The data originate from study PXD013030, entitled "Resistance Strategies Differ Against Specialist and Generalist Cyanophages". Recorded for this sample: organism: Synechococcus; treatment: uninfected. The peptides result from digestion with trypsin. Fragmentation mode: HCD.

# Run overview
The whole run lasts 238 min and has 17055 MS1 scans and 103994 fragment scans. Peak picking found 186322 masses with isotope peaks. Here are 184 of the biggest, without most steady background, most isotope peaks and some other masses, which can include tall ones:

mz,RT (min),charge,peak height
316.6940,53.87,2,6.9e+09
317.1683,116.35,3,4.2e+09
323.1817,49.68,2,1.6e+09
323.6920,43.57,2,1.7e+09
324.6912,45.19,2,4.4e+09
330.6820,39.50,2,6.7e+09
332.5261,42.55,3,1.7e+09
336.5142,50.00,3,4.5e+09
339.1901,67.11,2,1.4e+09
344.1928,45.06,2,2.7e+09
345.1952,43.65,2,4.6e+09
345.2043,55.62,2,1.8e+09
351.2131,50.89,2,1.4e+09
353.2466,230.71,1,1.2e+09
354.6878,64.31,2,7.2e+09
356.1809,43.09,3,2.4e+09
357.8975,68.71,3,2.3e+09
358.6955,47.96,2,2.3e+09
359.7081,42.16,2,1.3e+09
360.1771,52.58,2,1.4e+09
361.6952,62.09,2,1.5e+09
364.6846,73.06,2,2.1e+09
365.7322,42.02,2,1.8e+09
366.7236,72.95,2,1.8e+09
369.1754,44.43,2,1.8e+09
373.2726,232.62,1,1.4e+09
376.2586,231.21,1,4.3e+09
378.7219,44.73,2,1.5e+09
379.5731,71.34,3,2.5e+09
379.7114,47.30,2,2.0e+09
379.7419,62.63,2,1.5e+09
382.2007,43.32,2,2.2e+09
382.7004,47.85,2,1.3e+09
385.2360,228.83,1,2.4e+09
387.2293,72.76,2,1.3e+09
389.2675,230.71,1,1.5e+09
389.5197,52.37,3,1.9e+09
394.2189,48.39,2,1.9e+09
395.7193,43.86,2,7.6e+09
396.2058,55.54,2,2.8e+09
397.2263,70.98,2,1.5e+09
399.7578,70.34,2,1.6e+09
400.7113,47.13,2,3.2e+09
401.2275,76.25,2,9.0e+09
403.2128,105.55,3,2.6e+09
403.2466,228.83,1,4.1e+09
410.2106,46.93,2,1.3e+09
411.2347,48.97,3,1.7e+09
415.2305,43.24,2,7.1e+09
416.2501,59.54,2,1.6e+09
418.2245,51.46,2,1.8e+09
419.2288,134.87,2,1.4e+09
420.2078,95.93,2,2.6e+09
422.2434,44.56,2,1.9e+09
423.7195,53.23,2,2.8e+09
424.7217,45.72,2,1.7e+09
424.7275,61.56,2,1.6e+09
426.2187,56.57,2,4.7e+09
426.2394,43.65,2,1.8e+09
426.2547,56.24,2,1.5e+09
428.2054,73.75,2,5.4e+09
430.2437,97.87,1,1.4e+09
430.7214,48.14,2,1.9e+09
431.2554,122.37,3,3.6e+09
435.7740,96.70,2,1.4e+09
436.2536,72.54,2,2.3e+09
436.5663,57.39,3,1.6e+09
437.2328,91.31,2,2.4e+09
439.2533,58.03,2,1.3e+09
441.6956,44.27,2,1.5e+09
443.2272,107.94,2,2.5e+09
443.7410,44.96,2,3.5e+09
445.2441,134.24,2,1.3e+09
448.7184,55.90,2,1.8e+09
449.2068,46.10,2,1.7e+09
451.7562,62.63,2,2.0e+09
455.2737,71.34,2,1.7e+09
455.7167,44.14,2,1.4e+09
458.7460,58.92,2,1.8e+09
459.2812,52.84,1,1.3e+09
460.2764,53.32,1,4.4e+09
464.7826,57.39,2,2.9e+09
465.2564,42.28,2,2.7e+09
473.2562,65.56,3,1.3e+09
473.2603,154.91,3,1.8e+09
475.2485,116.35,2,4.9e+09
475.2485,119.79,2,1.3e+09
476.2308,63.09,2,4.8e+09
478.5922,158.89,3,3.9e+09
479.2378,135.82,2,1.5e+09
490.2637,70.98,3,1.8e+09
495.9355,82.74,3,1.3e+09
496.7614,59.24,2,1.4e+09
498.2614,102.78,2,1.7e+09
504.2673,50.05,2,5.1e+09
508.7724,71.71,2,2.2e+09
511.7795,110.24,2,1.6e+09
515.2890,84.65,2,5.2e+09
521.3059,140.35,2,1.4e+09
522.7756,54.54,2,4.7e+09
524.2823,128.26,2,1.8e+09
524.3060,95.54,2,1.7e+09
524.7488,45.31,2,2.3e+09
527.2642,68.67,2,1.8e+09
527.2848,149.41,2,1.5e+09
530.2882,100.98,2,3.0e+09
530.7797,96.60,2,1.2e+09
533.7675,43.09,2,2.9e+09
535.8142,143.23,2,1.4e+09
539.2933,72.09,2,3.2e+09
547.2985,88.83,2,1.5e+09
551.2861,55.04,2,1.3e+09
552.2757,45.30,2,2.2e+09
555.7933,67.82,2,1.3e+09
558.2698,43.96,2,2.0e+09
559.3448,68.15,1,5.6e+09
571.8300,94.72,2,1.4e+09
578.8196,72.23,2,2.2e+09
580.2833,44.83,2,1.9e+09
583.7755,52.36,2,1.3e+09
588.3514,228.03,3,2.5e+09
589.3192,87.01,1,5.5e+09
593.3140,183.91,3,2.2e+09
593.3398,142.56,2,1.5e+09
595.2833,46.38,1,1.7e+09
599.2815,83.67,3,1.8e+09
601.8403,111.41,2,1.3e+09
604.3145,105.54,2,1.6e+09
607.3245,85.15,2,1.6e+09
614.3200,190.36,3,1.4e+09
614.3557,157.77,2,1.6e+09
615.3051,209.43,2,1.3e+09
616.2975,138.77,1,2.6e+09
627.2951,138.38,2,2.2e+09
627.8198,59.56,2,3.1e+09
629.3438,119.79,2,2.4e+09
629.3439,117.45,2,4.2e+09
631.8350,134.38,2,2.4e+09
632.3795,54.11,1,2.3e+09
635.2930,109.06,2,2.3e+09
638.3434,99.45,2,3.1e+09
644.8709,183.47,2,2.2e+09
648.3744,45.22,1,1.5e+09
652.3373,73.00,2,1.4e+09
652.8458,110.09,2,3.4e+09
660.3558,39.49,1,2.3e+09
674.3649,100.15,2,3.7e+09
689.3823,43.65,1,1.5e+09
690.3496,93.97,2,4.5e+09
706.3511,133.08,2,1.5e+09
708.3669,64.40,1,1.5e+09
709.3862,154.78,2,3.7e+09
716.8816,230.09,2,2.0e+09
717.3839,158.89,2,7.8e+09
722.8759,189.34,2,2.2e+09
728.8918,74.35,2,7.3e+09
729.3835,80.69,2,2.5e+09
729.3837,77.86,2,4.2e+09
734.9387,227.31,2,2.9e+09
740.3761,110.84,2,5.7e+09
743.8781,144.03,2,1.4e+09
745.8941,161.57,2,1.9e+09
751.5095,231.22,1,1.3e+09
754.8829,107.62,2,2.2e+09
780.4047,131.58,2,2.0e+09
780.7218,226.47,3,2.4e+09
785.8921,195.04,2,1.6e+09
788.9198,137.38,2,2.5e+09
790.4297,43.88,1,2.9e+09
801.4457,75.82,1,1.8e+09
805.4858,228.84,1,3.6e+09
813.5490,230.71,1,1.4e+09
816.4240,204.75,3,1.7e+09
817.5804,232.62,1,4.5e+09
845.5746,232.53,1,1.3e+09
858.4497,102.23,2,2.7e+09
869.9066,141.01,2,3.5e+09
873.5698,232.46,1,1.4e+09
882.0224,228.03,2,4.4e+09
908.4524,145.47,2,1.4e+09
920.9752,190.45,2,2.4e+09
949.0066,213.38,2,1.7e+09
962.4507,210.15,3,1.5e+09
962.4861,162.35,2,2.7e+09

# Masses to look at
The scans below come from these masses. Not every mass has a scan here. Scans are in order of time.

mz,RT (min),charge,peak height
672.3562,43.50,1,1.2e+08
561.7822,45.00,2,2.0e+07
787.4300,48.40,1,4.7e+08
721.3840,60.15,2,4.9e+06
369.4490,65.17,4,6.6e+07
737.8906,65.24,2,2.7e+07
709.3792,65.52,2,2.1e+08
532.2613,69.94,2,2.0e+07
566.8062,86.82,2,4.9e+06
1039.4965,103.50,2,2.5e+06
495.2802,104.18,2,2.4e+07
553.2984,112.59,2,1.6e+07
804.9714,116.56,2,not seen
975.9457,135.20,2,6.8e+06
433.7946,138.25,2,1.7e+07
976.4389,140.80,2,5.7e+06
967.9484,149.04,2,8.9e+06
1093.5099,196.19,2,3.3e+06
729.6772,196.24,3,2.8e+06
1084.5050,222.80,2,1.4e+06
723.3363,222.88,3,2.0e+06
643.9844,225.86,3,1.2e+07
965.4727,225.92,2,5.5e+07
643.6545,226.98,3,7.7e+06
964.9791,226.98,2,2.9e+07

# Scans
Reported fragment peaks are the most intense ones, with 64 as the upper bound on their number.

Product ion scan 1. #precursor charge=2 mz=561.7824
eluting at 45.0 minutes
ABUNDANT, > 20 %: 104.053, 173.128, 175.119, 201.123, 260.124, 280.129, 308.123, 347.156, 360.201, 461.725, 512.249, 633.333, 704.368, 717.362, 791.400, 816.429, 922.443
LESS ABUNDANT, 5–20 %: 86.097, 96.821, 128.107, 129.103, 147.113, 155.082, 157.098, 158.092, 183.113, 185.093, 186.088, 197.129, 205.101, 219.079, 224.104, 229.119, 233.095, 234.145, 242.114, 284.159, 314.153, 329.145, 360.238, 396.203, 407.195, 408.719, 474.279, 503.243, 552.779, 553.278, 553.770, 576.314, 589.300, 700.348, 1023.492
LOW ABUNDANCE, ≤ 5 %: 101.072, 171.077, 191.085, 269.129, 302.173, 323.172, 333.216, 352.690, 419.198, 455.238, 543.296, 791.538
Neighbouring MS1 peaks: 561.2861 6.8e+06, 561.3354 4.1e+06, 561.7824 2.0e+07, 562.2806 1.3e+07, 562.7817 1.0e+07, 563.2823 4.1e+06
Putative peptide: VTMSAGTDGKR
Probability correct: 0.99
Identified fragments: y1+ +R (175.119), y3+ +GK (360.238), y5+ +TD (576.314), y6+ +G (633.333), y7+ +A (704.368), y7++ (352.690), y8+ +S (791.400), y8++ (396.203), y9+ +M (922.443), y9++ (461.725), y10+ +T (1023.492), y10++ (512.249), b2+ +VT (201.123), b4+ +MS (419.198), y1-NH3+ (158.092), y10-H2O++ (503.243), b2-H2O+ (183.113), b3-H2O+ (314.153), a2+ (173.128), parent-H2O++ (552.779), parent-NH3++ (553.278), internal-MS-CO (191.085), internal-TM-CO (205.101), internal-MS (219.079), internal-TM (233.095), immonium M (104.053)

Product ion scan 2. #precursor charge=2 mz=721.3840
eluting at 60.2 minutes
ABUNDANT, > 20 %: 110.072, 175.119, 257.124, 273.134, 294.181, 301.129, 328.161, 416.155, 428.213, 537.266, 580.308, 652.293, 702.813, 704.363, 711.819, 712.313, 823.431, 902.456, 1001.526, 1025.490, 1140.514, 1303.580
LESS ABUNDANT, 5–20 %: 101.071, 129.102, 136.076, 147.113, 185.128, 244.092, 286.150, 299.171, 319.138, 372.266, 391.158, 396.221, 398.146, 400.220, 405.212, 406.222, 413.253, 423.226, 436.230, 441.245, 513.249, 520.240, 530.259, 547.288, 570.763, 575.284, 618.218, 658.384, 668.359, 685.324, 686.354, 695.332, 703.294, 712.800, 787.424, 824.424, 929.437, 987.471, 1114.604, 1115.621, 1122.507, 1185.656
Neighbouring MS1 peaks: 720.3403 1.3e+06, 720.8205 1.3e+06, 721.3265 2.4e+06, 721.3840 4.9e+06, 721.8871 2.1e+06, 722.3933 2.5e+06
Putative peptide: AGQALVDEANTPKK
Probability correct: 0.99
Identified fragments: y1+ +K (147.113), y3+ +PK (372.266), y6+ +ANT (658.384), y7+ +E (787.424), y8+ +D (902.456), y9+ +V (1001.526), y10+ +L (1114.604), y11+ +A (1185.656), b3+ +AGQ (257.124), b4+ +A (328.161), b5+ +L (441.245), y1-H2O+ (129.102), a2+ (101.071), a5+ (413.253)

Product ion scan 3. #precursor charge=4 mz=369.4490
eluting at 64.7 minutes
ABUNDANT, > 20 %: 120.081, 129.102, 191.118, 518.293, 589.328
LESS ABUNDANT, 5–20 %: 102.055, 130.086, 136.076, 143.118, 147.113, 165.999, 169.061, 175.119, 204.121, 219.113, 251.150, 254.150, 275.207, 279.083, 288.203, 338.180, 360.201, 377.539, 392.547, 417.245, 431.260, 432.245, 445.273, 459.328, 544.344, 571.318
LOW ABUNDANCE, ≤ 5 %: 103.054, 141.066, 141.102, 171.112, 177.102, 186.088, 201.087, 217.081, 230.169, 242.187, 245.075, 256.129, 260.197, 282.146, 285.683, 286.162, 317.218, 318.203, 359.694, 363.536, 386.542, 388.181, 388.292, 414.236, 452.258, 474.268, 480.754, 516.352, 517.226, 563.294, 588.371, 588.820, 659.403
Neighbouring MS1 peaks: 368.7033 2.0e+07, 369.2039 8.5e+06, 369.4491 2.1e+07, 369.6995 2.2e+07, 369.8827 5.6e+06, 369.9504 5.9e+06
Putative peptide: EGISKD(+57.02)EAEALKK
Probability correct: 0.30
Alternative assignments: EGISKDE(+57.02)AEALKK, probability 0.30; EGISK(+57.02)DEAEALKK, probability 0.05; (+57.02)-EGISKDEAEALKK, probability 0.05; another sequence or form, probability 0.30
The site of the modification is ambiguous.
Identified fragments (top candidate): y1+ +K (147.113), y2+ +K (275.207), y3+ +L (388.292), y4+ +A (459.328), y4++ (230.169), y5+ +E (588.371), y6+ +A (659.403), y8++ +D(+57.02)E (480.754), y9+++ +K (363.536), y10+++ +S (392.547), y1-H2O+ (129.102), y1-NH3+ (130.086), y5-H2O++ (285.683), b2-H2O+ (169.061), b3-H2O+ (282.146), a1+ (102.055)

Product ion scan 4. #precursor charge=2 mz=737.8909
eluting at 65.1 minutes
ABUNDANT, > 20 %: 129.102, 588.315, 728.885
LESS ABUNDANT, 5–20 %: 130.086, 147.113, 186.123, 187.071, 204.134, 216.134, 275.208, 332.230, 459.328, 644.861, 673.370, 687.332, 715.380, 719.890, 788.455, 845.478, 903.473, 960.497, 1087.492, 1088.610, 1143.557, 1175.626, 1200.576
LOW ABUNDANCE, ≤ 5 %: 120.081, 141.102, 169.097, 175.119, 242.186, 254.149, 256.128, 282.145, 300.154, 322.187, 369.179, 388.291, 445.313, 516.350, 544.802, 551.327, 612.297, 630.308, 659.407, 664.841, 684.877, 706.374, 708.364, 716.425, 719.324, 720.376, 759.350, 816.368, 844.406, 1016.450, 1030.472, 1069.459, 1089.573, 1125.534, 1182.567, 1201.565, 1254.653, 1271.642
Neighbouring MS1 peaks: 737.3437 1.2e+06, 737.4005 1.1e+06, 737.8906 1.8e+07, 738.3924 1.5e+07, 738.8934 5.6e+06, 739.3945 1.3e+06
Putative peptide: EGISKDEAE(+57.02)ALKK
Probability correct: 0.35
Alternative assignments: EGISKDE(+57.02)AEALKK, probability 0.25; EGISKDEAEALK(+57.02)K, probability 0.05; another sequence or form, probability 0.35
The site of the modification is ambiguous.
Identified fragments (top candidate): y1+ +K (147.113), y2+ +K (275.208), y3+ +L (388.291), y4+ +A (459.328), y6+ +AE(+57.02) (716.425), y7+ +E (845.478), y8+ +D (960.497), y9++ +K (544.802), y10+ +S (1175.626), y10++ (588.315), y11++ +I (644.861), y12++ +G (673.370), b2+ +EG (187.071), b3+ +I (300.154), b6+ +SKD (630.308), b7+ +E (759.350), b9+ +AE(+57.02) (1016.450), b10+ +A (1087.492), b11+ +L (1200.576), b12++ +K (664.841), y1-H2O+ (129.102), y1-NH3+ (130.086), b3-H2O+ (282.145), b4-H2O+ (369.179), b6-H2O+ (612.297), b11-H2O+ (1182.567), parent-H2O++ (728.885), internal-SK (216.134), internal-LK (242.186)

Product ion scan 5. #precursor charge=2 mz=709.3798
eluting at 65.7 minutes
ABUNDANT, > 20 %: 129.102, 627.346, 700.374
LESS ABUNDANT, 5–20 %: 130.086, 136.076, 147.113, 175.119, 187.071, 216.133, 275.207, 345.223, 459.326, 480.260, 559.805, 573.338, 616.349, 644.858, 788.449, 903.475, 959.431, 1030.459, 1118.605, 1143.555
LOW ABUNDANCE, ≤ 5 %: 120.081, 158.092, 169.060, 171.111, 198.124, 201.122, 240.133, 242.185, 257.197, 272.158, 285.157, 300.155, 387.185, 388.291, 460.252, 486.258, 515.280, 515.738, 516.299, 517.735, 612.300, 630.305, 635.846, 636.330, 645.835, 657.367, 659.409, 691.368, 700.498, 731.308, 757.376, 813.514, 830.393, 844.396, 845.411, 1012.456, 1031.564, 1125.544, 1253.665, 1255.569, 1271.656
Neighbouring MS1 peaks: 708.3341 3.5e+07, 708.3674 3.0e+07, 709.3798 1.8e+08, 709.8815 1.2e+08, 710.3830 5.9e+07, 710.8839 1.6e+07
Putative peptide: EGISKDEAEALKK
Probability correct: 0.99
Identified fragments: y1+ +K (147.113), y2+ +K (275.207), y3+ +L (388.291), y4+ +A (459.326), y6+ +AE (659.409), y7+ +E (788.449), y8+ +D (903.475), y9+ +K (1031.564), y10+ +S (1118.605), y10++ (559.805), y11++ +I (616.349), y12++ +G (644.858), b2+ +EG (187.071), b3+ +I (300.155), b4+ +S (387.185), b5+ +K (515.280), b6+ +D (630.305), b8+ +EA (830.393), b9+ +E (959.431), b10+ +A (1030.459), b10++ (515.738), b11+ +L (1143.555), b12+ +K (1271.656), b12++ (636.330), y1-H2O+ (129.102), y1-NH3+ (130.086), y2-H2O+ (257.197), y12-H2O++ (635.846), b2-H2O+ (169.060), b6-H2O+ (612.300), b10-H2O+ (1012.456), b11-H2O+ (1125.544), a3+ (272.158), parent-H2O++ (700.374), internal-GI (171.111), internal-SK-H2O (198.124), internal-IS (201.122), internal-SK (216.133), internal-LK (242.185)

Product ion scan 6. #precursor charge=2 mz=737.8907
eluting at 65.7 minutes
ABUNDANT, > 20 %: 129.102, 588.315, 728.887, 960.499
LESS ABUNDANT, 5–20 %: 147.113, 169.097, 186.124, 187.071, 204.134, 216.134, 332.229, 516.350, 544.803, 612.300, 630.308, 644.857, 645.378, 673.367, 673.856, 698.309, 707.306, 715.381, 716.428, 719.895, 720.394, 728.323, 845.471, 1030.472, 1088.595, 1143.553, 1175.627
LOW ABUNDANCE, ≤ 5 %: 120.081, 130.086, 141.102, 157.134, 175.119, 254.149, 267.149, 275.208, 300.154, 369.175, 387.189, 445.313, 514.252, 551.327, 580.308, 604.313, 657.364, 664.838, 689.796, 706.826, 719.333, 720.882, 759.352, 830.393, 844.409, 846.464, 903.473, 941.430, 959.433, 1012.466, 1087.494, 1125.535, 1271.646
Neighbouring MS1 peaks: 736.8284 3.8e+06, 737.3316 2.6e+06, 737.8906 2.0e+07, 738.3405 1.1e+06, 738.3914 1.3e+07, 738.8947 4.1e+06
Against scan 5, the neutral mass is about 57.02 Da heavier. The peaks in common include scan 5's b3+, b4+, b6+, b8+, b9+, b10+, b11+ and y1+. Shifted by that mass, divided by the ion's charge: scan 5's b12++ to 664.838, y2+ to 332.229, y3+ to 445.313, y4+ to 516.350, y6+ to 716.428.
Putative peptide: EGISKDEAEALK(+57.02)K
Probability correct: 0.75
Alternative assignments: another sequence or form, probability 0.25
Identified fragments: y1+ +K (147.113), y2+ +K(+57.02) (332.229), y3+ +L (445.313), y4+ +A (516.350), y6+ +AE (716.428), y7+ +E (845.471), y8+ +D (960.499), y9+ +K (1088.595), y9++ (544.803), y10+ +S (1175.627), y10++ (588.315), y11++ +I (644.857), y12++ +G (673.367), b2+ +EG (187.071), b3+ +I (300.154), b4+ +S (387.189), b6+ +KD (630.308), b7+ +E (759.352), b8+ +A (830.393), b9+ +E (959.433), b10+ +A (1030.472), b11+ +L (1143.553), b12++ +K(+57.02) (664.838), y1-H2O+ (129.102), y1-NH3+ (130.086), b4-H2O+ (369.175), b6-H2O+ (612.300), b10-H2O+ (1012.466), b11-H2O+ (1125.535), parent-H2O++ (728.887), internal-SK (216.134)

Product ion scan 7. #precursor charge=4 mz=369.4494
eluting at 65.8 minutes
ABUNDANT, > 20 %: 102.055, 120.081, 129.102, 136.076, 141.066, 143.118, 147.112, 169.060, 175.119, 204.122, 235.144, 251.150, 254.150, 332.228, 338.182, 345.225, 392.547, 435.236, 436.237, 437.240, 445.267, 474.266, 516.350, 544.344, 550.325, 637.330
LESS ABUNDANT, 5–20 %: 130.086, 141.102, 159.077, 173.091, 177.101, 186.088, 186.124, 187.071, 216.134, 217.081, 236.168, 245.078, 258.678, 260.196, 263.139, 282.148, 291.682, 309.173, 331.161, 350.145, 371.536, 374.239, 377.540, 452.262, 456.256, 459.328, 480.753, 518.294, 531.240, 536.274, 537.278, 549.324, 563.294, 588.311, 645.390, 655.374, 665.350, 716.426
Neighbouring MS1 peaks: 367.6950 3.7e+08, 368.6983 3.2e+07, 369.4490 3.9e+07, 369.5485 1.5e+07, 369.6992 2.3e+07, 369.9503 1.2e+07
Putative peptide: no confident match

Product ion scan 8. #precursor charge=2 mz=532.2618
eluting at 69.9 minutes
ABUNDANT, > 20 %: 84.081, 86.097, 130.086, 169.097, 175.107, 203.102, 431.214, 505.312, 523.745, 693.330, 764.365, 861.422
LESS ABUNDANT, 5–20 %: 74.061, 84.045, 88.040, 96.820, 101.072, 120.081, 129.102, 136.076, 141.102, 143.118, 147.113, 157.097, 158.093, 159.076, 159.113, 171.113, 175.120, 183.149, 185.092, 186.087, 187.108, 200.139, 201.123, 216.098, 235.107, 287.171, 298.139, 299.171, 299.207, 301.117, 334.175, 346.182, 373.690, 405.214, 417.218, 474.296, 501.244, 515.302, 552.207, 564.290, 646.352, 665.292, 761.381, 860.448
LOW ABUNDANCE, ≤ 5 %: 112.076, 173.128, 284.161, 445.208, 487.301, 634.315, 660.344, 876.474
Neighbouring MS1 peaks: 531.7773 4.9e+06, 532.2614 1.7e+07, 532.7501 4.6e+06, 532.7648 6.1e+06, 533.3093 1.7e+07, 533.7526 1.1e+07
Putative peptide: TTPAEFAGGGR
Probability correct: 0.99
Identified fragments: y1+ +R (175.120), y4+ +GGG (346.182), y5+ +A (417.218), y6+ +F (564.290), y7+ +E (693.330), y8+ +A (764.365), y9+ +P (861.422), y9++ (431.214), b2+ +TT (203.102), y1-NH3+ (158.093), b2-H2O+ (185.092), a1+ (74.061), a2+ (175.107), parent-NH3++ (523.745), internal-PA-CO (141.102), internal-PA (169.097), internal-AGG (186.087), internal-PAE (298.139), internal-PAEF (445.208), immonium E-H2O (84.045), immonium F (120.081)

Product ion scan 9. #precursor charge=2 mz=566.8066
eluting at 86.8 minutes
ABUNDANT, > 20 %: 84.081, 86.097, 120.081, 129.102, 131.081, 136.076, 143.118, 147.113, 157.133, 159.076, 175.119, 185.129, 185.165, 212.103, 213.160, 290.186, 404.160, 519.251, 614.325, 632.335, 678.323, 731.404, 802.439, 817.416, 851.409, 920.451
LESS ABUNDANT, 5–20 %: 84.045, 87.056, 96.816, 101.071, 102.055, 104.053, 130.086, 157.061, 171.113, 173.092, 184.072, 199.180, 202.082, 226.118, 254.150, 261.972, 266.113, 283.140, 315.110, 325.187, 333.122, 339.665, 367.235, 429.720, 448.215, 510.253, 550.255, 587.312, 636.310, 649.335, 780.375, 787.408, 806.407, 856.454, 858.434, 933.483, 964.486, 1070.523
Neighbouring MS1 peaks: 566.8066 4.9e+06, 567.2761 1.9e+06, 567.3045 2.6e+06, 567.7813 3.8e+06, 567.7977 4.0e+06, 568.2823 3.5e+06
Putative peptide: VLNAM(+15.99)ELAQK
Probability correct: 0.99
Identified fragments: y1+ +K (147.113), y7+ (806.407), y8+ +N (920.451), b2+ +VL (213.160), b7+ (787.408), b8+ +A (858.434), y1-H2O+ (129.102), y1-NH3+ (130.086), y8-CH4SO+ (856.454), a2+ (185.165), internal-NAM(+15.99) (333.122), immonium E-H2O (84.045), immonium K-NH3 (84.081), immonium L/I (86.097), immonium N (87.056), immonium Q (101.071), immonium E (102.055), immonium M (104.053)

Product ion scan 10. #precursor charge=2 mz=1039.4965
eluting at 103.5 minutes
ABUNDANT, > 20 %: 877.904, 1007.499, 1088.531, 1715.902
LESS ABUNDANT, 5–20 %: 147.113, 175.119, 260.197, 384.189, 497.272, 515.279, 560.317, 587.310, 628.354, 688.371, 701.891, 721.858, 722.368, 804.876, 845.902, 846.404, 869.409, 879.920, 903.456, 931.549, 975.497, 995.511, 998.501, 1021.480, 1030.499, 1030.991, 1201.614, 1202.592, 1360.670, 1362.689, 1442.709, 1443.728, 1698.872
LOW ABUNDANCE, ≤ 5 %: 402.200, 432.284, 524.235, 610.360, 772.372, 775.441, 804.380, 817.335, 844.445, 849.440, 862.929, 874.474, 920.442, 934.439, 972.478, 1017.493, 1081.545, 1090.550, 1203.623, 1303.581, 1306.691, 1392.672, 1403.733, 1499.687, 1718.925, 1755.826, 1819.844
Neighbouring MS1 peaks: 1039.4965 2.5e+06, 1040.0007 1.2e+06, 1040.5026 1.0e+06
Putative peptide: (-17.03)-QIESTQM(+15.99)NTDRPVM(+15.99)TALK
Probability correct: 0.90
Identified fragments: y1+ +K (147.113), y2+ +L (260.197), y4+ +TA (432.284), y7+ +PVM(+15.99) (775.441), y8+ +R (931.549), y15++ (862.929), b7+ (817.335), b11+ (1303.581), b13+ +PV (1499.687), y9-NH3++ (515.279), b5-H2O+ (524.235), parent-CH4SO++ (1007.499), parent-H2O++ (1030.499), parent-NH3++ (1030.991)

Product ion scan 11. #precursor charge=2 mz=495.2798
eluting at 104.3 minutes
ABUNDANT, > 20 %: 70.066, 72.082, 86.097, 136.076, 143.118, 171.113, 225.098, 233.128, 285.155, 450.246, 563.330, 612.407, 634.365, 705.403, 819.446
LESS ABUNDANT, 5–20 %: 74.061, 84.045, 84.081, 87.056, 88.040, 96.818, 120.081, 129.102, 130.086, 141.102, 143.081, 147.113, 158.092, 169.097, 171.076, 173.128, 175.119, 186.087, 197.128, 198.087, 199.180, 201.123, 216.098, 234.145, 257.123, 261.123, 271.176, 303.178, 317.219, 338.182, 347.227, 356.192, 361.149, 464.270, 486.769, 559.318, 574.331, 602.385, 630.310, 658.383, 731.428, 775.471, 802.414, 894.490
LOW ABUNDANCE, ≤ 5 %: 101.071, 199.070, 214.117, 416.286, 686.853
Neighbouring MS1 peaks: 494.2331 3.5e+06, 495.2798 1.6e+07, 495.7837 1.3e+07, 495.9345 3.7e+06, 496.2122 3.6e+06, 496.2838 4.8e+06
Putative peptide: AVNAALFQR
Probability correct: 0.99
Identified fragments: y1+ +R (175.119), y2+ +Q (303.178), y3+ +F (450.246), y4+ +L (563.330), y5+ +A (634.365), y6+ +A (705.403), y7+ +N (819.446), b2+ +AV (171.113), b3+ +N (285.155), b4+ +A (356.192), y1-NH3+ (158.092), y7-NH3+ (802.414), b4-H2O+ (338.182), a2+ (143.118), parent-NH3++ (486.769), internal-AA (143.081), internal-NA (186.087), internal-VN (214.117), internal-NAA (257.123), immonium V (72.082), immonium Q-NH3 (84.045), immonium L/I (86.097), immonium N (87.056), immonium Q (101.071), immonium F (120.081)

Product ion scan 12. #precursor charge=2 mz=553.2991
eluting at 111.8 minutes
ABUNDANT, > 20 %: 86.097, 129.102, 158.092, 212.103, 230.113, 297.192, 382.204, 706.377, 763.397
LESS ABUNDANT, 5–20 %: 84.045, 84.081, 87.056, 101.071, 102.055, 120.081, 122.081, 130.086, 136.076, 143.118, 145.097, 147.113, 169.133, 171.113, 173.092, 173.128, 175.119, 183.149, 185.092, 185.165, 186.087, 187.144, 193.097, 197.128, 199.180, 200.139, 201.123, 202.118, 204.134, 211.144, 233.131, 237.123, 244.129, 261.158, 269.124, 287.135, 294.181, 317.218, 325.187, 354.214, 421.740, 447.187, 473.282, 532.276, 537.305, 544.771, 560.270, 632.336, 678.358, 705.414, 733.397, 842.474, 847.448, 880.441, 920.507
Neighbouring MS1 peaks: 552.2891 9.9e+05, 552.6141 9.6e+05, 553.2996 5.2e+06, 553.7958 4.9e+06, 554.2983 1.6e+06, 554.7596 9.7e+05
Putative peptide: no reliable match

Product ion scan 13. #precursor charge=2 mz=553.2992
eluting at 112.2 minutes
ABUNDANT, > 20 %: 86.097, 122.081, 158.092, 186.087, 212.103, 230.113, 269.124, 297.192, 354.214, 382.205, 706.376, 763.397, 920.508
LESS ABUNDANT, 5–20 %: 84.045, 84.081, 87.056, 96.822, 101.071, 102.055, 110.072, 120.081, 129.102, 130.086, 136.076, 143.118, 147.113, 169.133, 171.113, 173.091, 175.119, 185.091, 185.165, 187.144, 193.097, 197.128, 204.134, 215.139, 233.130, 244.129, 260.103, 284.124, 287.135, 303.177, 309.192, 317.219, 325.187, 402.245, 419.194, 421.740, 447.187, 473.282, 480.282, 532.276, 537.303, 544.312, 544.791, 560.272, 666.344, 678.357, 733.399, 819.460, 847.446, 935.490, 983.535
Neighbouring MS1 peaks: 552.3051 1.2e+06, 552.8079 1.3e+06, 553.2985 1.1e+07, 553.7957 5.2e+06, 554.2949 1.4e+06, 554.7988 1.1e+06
Putative peptide: not identified

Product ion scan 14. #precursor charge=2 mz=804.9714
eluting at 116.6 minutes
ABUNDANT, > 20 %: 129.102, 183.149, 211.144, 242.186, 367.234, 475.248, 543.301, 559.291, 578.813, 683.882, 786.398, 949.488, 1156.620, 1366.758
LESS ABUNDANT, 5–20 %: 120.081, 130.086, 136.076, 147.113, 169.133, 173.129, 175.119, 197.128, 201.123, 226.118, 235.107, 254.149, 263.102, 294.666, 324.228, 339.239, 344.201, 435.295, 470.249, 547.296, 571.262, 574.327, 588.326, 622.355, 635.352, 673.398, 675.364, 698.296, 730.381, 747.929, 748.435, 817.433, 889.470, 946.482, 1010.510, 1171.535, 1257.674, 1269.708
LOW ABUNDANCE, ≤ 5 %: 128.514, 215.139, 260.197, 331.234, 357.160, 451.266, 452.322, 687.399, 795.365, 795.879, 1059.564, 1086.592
Putative peptide: LKPLPIEQQTEAIK selected as M+1
Probability correct: 0.99
Identified fragments: y1+ +K (147.113), y2+ +I (260.197), y3+ +A (331.234), y7+ (817.433), y8+ +E (946.482), y9+ +I (1059.564), y10+ +P (1156.620), y10++ (578.813), y11+ +L (1269.708), y11++ (635.352), y12+ +P (1366.758), y12++ (683.882), y13++ +K (747.929), b2+ +LK (242.186), b3+ +P (339.239), b4+ +L (452.322), y1-H2O+ (129.102), y1-NH3+ (130.086), y12-NH3++ (675.364), b4-NH3+ (435.295), internal-LPI (324.228), y13++ isotope (748.435)

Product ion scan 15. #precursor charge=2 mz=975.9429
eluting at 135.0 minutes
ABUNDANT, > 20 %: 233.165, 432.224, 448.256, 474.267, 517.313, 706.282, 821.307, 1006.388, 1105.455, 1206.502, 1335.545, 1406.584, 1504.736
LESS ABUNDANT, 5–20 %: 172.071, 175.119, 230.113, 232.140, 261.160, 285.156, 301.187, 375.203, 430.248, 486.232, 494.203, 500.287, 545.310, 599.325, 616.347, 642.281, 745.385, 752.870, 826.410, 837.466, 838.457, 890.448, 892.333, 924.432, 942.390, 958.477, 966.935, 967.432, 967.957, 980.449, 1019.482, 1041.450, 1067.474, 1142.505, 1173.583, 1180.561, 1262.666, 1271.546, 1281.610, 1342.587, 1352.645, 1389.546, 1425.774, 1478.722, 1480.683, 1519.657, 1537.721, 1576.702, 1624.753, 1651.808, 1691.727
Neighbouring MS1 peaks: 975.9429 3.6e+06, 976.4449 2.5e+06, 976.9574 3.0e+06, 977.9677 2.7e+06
Putative peptide: FINGIAETVNADPDM(+15.99)DGR
Probability correct: 0.99
Identified fragments: y1+ +R (175.119), y2+ +G (232.140), y4+ +M(+15.99)D (494.203), y6+ +PD (706.282), y7+ +D (821.307), y9+ +NA (1006.388), y10+ +V (1105.455), y11+ +T (1206.502), y12+ +E (1335.545), y13+ +A (1406.584), y14+ +I (1519.657), y15+ +G (1576.702), b2+ +FI (261.160), b3+ +N (375.203), b4+ +G (432.224), b5+ +I (545.310), b6+ +A (616.347), b7+ +E (745.385), y6-CH4SO+ (642.281), y9-CH4SO+ (942.390), y11-CH4SO+ (1142.505), y12-CH4SO+ (1271.546), y13-CH4SO+ (1342.587), y13-NH3+ (1389.546), b6-NH3+ (599.325), a2+ (233.165), a5+ (517.313), parent-H2O++ (966.935), parent-NH3++ (967.432), internal-NG (172.071), internal-ING (285.156)
Probably co-isolated: ATKFPSFSQGLAQDPTTR (2+), giving b3+ (301.187), b4+ (448.256), y4+ (474.267), y11+ (1173.583), b14+ (1478.722), y14+ (1504.736), y15+ (1651.808)

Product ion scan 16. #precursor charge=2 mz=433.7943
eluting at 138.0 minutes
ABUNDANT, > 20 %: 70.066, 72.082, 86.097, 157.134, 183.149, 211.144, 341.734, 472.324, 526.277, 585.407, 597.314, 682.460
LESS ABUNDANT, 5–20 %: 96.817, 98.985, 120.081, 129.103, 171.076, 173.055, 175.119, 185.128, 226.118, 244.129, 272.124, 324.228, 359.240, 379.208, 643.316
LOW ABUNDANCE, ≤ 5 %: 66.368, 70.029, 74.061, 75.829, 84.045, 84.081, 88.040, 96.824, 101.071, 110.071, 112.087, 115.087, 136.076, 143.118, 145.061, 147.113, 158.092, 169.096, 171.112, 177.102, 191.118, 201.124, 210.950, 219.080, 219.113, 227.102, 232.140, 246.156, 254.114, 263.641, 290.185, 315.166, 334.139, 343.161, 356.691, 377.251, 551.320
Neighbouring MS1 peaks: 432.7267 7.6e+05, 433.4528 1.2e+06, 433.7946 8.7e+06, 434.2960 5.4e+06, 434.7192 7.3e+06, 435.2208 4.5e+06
Putative peptide: LAPLLLAR
Probability correct: 0.99
Identified fragments: y1+ +R (175.119), y2+ +A (246.156), y3+ +L (359.240), y4+ +L (472.324), y5+ +L (585.407), y6+ +P (682.460), y6++ (341.734), y7++ +A (377.251), b2+ +LA (185.128), y1-NH3+ (158.092), a2+ (157.134), internal-AP (169.096), internal-PL-CO (183.149), internal-PL (211.144), internal-PLL (324.228), immonium P (70.066), immonium L/I (86.097), immonium R-NH3 (112.087)

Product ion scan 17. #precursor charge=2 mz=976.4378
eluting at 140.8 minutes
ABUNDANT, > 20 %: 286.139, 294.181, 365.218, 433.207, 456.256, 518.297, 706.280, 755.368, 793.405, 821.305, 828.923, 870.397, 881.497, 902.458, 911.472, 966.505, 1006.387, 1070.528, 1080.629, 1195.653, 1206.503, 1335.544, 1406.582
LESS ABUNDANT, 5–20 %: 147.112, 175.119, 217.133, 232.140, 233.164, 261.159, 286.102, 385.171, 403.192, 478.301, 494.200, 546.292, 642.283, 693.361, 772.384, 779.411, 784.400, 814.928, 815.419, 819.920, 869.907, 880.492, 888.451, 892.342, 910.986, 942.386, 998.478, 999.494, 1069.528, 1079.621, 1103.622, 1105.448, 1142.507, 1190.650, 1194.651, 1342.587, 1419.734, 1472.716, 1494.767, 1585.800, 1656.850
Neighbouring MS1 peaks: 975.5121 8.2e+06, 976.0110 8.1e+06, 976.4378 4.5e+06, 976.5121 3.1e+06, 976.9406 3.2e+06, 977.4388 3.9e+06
Relative to scan 15, the neutral mass is about 0.99 Da heavier. Recurring here: scan 15's y4+, y6+, y7+, y9+, y10+, y11+, y12+ and y13+. Moved by the same mass: that scan's b4+ to 433.207, b5+ to 546.292.
Putative peptide: FIN(+0.98)GIAETVNADPDM(+15.99)DGR
Probability correct: 0.98
Identified fragments: y1+ +R (175.119), y2+ +G (232.140), y4+ +M(+15.99)D (494.200), y6+ +PD (706.280), y7+ +D (821.305), y8+ +A (892.342), y9+ +N (1006.387), y10+ +V (1105.448), y11+ +T (1206.503), y12+ +E (1335.544), y13+ +A (1406.582), b2+ +FI (261.159), b4+ +N(+0.98)G (433.207), b5+ +I (546.292), y6-CH4SO+ (642.283), y9-CH4SO+ (942.386), y11-CH4SO+ (1142.507), y13-CH4SO+ (1342.587), a2+ (233.164), a5+ (518.297), internal-IN(+0.98)G (286.139)

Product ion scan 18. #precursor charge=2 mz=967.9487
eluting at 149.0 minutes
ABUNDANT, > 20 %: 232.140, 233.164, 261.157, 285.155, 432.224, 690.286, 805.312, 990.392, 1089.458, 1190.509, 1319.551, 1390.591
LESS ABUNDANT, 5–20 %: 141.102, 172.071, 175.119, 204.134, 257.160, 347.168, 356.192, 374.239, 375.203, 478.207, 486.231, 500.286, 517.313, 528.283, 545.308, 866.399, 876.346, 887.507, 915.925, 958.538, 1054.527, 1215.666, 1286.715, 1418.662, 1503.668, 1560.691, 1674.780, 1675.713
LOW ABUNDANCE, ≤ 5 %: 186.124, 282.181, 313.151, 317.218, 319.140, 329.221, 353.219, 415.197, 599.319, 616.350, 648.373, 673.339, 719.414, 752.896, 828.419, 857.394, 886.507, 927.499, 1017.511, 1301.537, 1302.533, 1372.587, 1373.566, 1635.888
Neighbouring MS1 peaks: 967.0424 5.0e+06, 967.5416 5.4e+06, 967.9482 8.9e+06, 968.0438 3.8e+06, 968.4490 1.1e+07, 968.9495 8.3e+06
Against scan 15, the neutral mass is about 15.99 Da lighter. The peaks in common include that scan's b2+, b3+, b4+, b5+, b6+, y1+ and y2+. Shifted by that mass: scan 15's y4+ to 478.207, y6+ to 690.286, y7+ to 805.312, y9+ to 990.392, y10+ to 1089.458.
Putative peptide: FINGIAETVNADPDMDGR
Probability correct: 0.99
Identified fragments: y1+ +R (175.119), y2+ +G (232.140), y3+ +D (347.168), y4+ +M (478.207), y6+ +PD (690.286), y7+ +D (805.312), y8+ +A (876.346), y9+ +N (990.392), y10+ +V (1089.458), y11+ +T (1190.509), y12+ +E (1319.551), y13+ +A (1390.591), y14+ +I (1503.668), y15+ +G (1560.691), b2+ +FI (261.157), b3+ +N (375.203), b4+ +G (432.224), b5+ +I (545.308), b6+ +A (616.350), y12-H2O+ (1301.537), y12-NH3+ (1302.533), y13-H2O+ (1372.587), y13-NH3+ (1373.566), b4-NH3+ (415.197), b5-NH3+ (528.283), b6-NH3+ (599.319), b8-H2O+ (828.419), b9-H2O+ (927.499), a2+ (233.164), a5+ (517.313), internal-NG (172.071), internal-ING (285.155), internal-NGIA (356.192)

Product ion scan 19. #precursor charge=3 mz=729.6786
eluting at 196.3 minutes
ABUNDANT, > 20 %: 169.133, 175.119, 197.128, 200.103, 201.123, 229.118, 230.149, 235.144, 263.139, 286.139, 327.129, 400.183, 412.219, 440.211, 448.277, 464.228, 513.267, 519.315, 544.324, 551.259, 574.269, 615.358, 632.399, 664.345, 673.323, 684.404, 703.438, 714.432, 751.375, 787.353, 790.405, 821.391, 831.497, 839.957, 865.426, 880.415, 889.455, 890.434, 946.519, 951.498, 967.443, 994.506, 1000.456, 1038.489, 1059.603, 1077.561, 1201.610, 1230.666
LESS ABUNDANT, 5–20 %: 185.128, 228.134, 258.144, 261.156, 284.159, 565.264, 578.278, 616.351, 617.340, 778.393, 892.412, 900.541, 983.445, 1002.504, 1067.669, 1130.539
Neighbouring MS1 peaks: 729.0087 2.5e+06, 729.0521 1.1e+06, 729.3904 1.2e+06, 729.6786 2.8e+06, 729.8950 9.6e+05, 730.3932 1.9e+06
Putative peptide: QASGLQSDVNFASESLSSAMR selected as M+2
Probability correct: 0.99
Identified fragments: y1+ +R (175.119), y4+ +SAM (464.228), y5+ +S (551.259), y6+ +L (664.345), y7+ +S (751.375), y8+ +E (880.415), y9+ +S (967.443), y10+ +A (1038.489), b2+ +QA (200.103), b8+ (787.353), b10+ +VN (1000.456), b4-NH3+ (327.129), b5-NH3+ (440.211), b10-NH3+ (983.445), internal-SGL (258.144)

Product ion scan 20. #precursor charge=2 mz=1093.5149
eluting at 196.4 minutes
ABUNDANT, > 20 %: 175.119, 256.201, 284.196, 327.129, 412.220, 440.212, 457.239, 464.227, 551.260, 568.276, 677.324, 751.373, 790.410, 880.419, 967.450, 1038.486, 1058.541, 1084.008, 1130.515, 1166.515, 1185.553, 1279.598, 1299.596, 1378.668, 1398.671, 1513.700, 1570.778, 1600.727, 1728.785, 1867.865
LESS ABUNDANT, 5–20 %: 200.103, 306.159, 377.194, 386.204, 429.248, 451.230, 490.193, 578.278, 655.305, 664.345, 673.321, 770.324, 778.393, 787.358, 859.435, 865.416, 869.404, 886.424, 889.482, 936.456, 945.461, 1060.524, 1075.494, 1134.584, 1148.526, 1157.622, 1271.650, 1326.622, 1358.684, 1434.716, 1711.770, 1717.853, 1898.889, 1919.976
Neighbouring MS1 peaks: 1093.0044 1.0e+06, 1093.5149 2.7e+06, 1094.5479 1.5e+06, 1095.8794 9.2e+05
Putative peptide: QASGLQSDVNFASESLSSAMR selected as M+1
Probability correct: 0.99
Identified fragments: y1+ +R (175.119), y2+ +M (306.159), y3+ +A (377.194), y4+ +S (464.227), y5+ +S (551.260), y6+ +L (664.345), y7+ +S (751.373), y8+ +E (880.419), y9+ +S (967.450), y10+ +A (1038.486), y11+ +F (1185.553), y12+ +N (1299.596), y13+ +V (1398.671), y14+ +D (1513.700), y15+ +S (1600.727), y16+ +Q (1728.785), y18+ +GL (1898.889), b2+ +QA (200.103), b5+ +SGL (457.239), b8+ +QSD (787.358), b9+ +V (886.424), y16-NH3+ (1711.770), b4-NH3+ (327.129), b5-NH3+ (440.212), b6-NH3+ (568.276), b7-NH3+ (655.305), b8-NH3+ (770.324), b9-NH3+ (869.404), b11-NH3+ (1130.515), a5+ (429.248), parent-H2O++ (1084.008), internal-SGLQ (386.204)

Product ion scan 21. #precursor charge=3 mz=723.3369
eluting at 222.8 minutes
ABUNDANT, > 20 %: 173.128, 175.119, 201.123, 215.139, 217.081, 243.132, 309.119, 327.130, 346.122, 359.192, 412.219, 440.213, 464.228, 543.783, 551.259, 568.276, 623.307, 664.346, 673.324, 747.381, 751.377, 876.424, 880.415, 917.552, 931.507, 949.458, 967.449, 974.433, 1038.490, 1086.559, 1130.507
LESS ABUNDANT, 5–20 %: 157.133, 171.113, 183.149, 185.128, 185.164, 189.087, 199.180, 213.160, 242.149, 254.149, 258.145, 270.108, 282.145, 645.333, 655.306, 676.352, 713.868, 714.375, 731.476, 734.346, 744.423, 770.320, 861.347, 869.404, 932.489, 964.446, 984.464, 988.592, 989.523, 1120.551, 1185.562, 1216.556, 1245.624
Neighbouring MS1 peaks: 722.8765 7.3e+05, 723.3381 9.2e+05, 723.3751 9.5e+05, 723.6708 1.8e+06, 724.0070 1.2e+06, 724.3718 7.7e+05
Putative peptide: (-17.03)-QASGLQSDVNFASESLSSAMR
Probability correct: 0.99
Identified fragments: y1+ +R (175.119), y4+ +SAM (464.228), y5+ +S (551.259), y6+ +L (664.346), y7+ +S (751.377), y8+ +E (880.415), y9+ +S (967.449), y10+ +A (1038.490), y11+ +F (1185.562), b3+ +(-17.03)-QAS (270.108), b4+ +G (327.130), b5+ +L (440.213), b6+ +Q (568.276), b7+ +S (655.306), b8+ +D (770.320), b9+ +V (869.404), b11+ +NF (1130.507), y7-NH3+ (734.346), y19-H2O++ (984.464), b4-H2O+ (309.119), a5+ (412.219), internal-GL (171.113), internal-SE-CO (189.087), internal-SE (217.081), internal-LQ (242.149)
Probably co-isolated: SLGTPLEAMAEAVR (2+), giving b2+ (201.123), b3+ (258.145), b4+ (359.192), y7+ (747.381), y8+ (876.424), y10+ (1086.559)

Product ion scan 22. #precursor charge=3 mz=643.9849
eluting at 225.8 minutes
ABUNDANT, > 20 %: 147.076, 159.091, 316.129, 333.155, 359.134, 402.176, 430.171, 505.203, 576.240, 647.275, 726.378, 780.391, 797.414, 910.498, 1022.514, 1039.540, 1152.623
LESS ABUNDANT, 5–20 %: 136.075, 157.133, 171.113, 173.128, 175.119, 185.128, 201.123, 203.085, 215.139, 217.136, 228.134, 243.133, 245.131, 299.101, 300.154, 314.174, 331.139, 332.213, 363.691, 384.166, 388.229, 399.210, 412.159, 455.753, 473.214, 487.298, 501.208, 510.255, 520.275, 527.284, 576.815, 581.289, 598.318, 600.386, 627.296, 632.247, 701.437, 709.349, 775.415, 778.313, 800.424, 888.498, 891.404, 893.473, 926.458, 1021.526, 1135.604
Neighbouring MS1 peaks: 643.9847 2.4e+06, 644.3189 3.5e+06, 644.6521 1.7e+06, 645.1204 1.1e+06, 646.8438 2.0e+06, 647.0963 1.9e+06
Putative peptide: LGELNAQALELMAAN(+0.98)GWQ
Probability correct: 0.95
Identified fragments: y1+ +Q (147.076), y2+ +W (333.155), y4+ +N(+0.98)G (505.203), y5+ +A (576.240), y6+ +A (647.275), y7+ +M (778.313), y8+ +L (891.404), b2+ +LG (171.113), b3+ +E (300.154), b5+ +LN (527.284), b6+ +A (598.318), b7+ +Q (726.378), b8+ +A (797.414), b9+ +L (910.498), b10+ +E (1039.540), b11+ +L (1152.623), y2-NH3+ (316.129), b5-NH3+ (510.255), b6-NH3+ (581.289), b7-NH3+ (709.349), b8-NH3+ (780.391), b9-NH3+ (893.473), b10-H2O+ (1021.526), b10-NH3+ (1022.514), b11-NH3+ (1135.604), internal-AL-CO (157.133), internal-AL (185.128), internal-MA (203.085), internal-EL-CO (215.139), internal-LM-CO (217.136), internal-LN (228.134), internal-EL (243.133), internal-LM (245.131), internal-N(+0.98)GW (359.134), internal-AN(+0.98)GW (430.171), immonium W (159.091)

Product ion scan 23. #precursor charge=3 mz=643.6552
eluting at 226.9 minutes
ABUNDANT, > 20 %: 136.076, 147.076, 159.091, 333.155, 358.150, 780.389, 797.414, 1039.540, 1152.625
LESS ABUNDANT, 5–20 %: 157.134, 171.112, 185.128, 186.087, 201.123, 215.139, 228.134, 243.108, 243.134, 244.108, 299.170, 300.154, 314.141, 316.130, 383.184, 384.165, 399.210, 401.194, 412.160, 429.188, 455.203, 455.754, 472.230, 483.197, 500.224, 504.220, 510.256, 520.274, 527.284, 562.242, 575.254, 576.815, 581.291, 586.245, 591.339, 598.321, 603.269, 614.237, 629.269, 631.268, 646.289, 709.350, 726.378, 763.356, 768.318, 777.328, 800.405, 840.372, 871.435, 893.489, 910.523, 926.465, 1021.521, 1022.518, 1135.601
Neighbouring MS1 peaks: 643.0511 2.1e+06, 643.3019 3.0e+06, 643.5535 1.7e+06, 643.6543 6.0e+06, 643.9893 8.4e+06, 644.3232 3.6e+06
Relative to scan 22, the neutral mass is about 0.99 Da lighter. The peaks in common include scan 22's b5+, b6+, b7+, b8+, b10+, b11+, y1+ and y2+. Shifted by that mass: that scan's y4+ to 504.220, y5+ to 575.254, y6+ to 646.289, y7+ to 777.328.
Putative peptide: LGELNAQALELMAANGWQ
Probability correct: 0.99
Identified fragments: y1+ +Q (147.076), y2+ +W (333.155), y4+ +NG (504.220), y5+ +A (575.254), y6+ +A (646.289), y7+ +M (777.328), b2+ +LG (171.112), b3+ +E (300.154), b5+ +LN (527.284), b6+ +A (598.321), b7+ +Q (726.378), b8+ +A (797.414), b10+ +LE (1039.540), b11+ +L (1152.625), y2-NH3+ (316.130), y6-NH3+ (629.269), b5-NH3+ (510.256), b6-NH3+ (581.291), b7-NH3+ (709.350), b8-NH3+ (780.389), b10-H2O+ (1021.521), b10-NH3+ (1022.518), b11-NH3+ (1135.601), internal-AL-CO (157.134), internal-AL (185.128), internal-NA (186.087), internal-EL-CO (215.139), internal-LN (228.134), internal-ANG (243.108), internal-EL (243.134), internal-GW (244.108), internal-LNA (299.170), internal-NGW (358.150), internal-ANGW (429.188), immonium W (159.091)

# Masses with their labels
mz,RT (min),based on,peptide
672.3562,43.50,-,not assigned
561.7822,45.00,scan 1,VTMSAGTDGKR
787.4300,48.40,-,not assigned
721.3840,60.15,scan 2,AGQALVDEANTPKK
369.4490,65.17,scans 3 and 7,EGISKD(+57.02)EAEALKK (only a guess)
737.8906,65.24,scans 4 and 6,EGISKDEAEALK(+57.02)K (uncertain)
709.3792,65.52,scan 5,EGISKDEAEALKK
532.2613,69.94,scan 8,TTPAEFAGGGR
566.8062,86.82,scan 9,VLNAM(+15.99)ELAQK
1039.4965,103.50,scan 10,(-17.03)-QIESTQM(+15.99)NTDRPVM(+15.99)TALK
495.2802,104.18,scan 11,AVNAALFQR
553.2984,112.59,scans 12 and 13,not assigned
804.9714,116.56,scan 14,LKPLPIEQQTEAIK selected as M+1
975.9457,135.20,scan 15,FINGIAETVNADPDM(+15.99)DGR
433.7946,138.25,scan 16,LAPLLLAR
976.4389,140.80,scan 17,FIN(+0.98)GIAETVNADPDM(+15.99)DGR
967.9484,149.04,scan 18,FINGIAETVNADPDMDGR
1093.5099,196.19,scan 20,QASGLQSDVNFASESLSSAMR selected as M+1
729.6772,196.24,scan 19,QASGLQSDVNFASESLSSAMR selected as M+2
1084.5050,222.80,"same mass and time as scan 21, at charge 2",(-17.03)-QASGLQSDVNFASESLSSAMR
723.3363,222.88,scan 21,(-17.03)-QASGLQSDVNFASESLSSAMR
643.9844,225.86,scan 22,LGELNAQALELMAAN(+0.98)GWQ
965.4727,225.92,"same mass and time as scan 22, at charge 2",LGELNAQALELMAAN(+0.98)GWQ
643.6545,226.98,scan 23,LGELNAQALELMAANGWQ
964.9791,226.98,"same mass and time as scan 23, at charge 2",LGELNAQALELMAANGWQ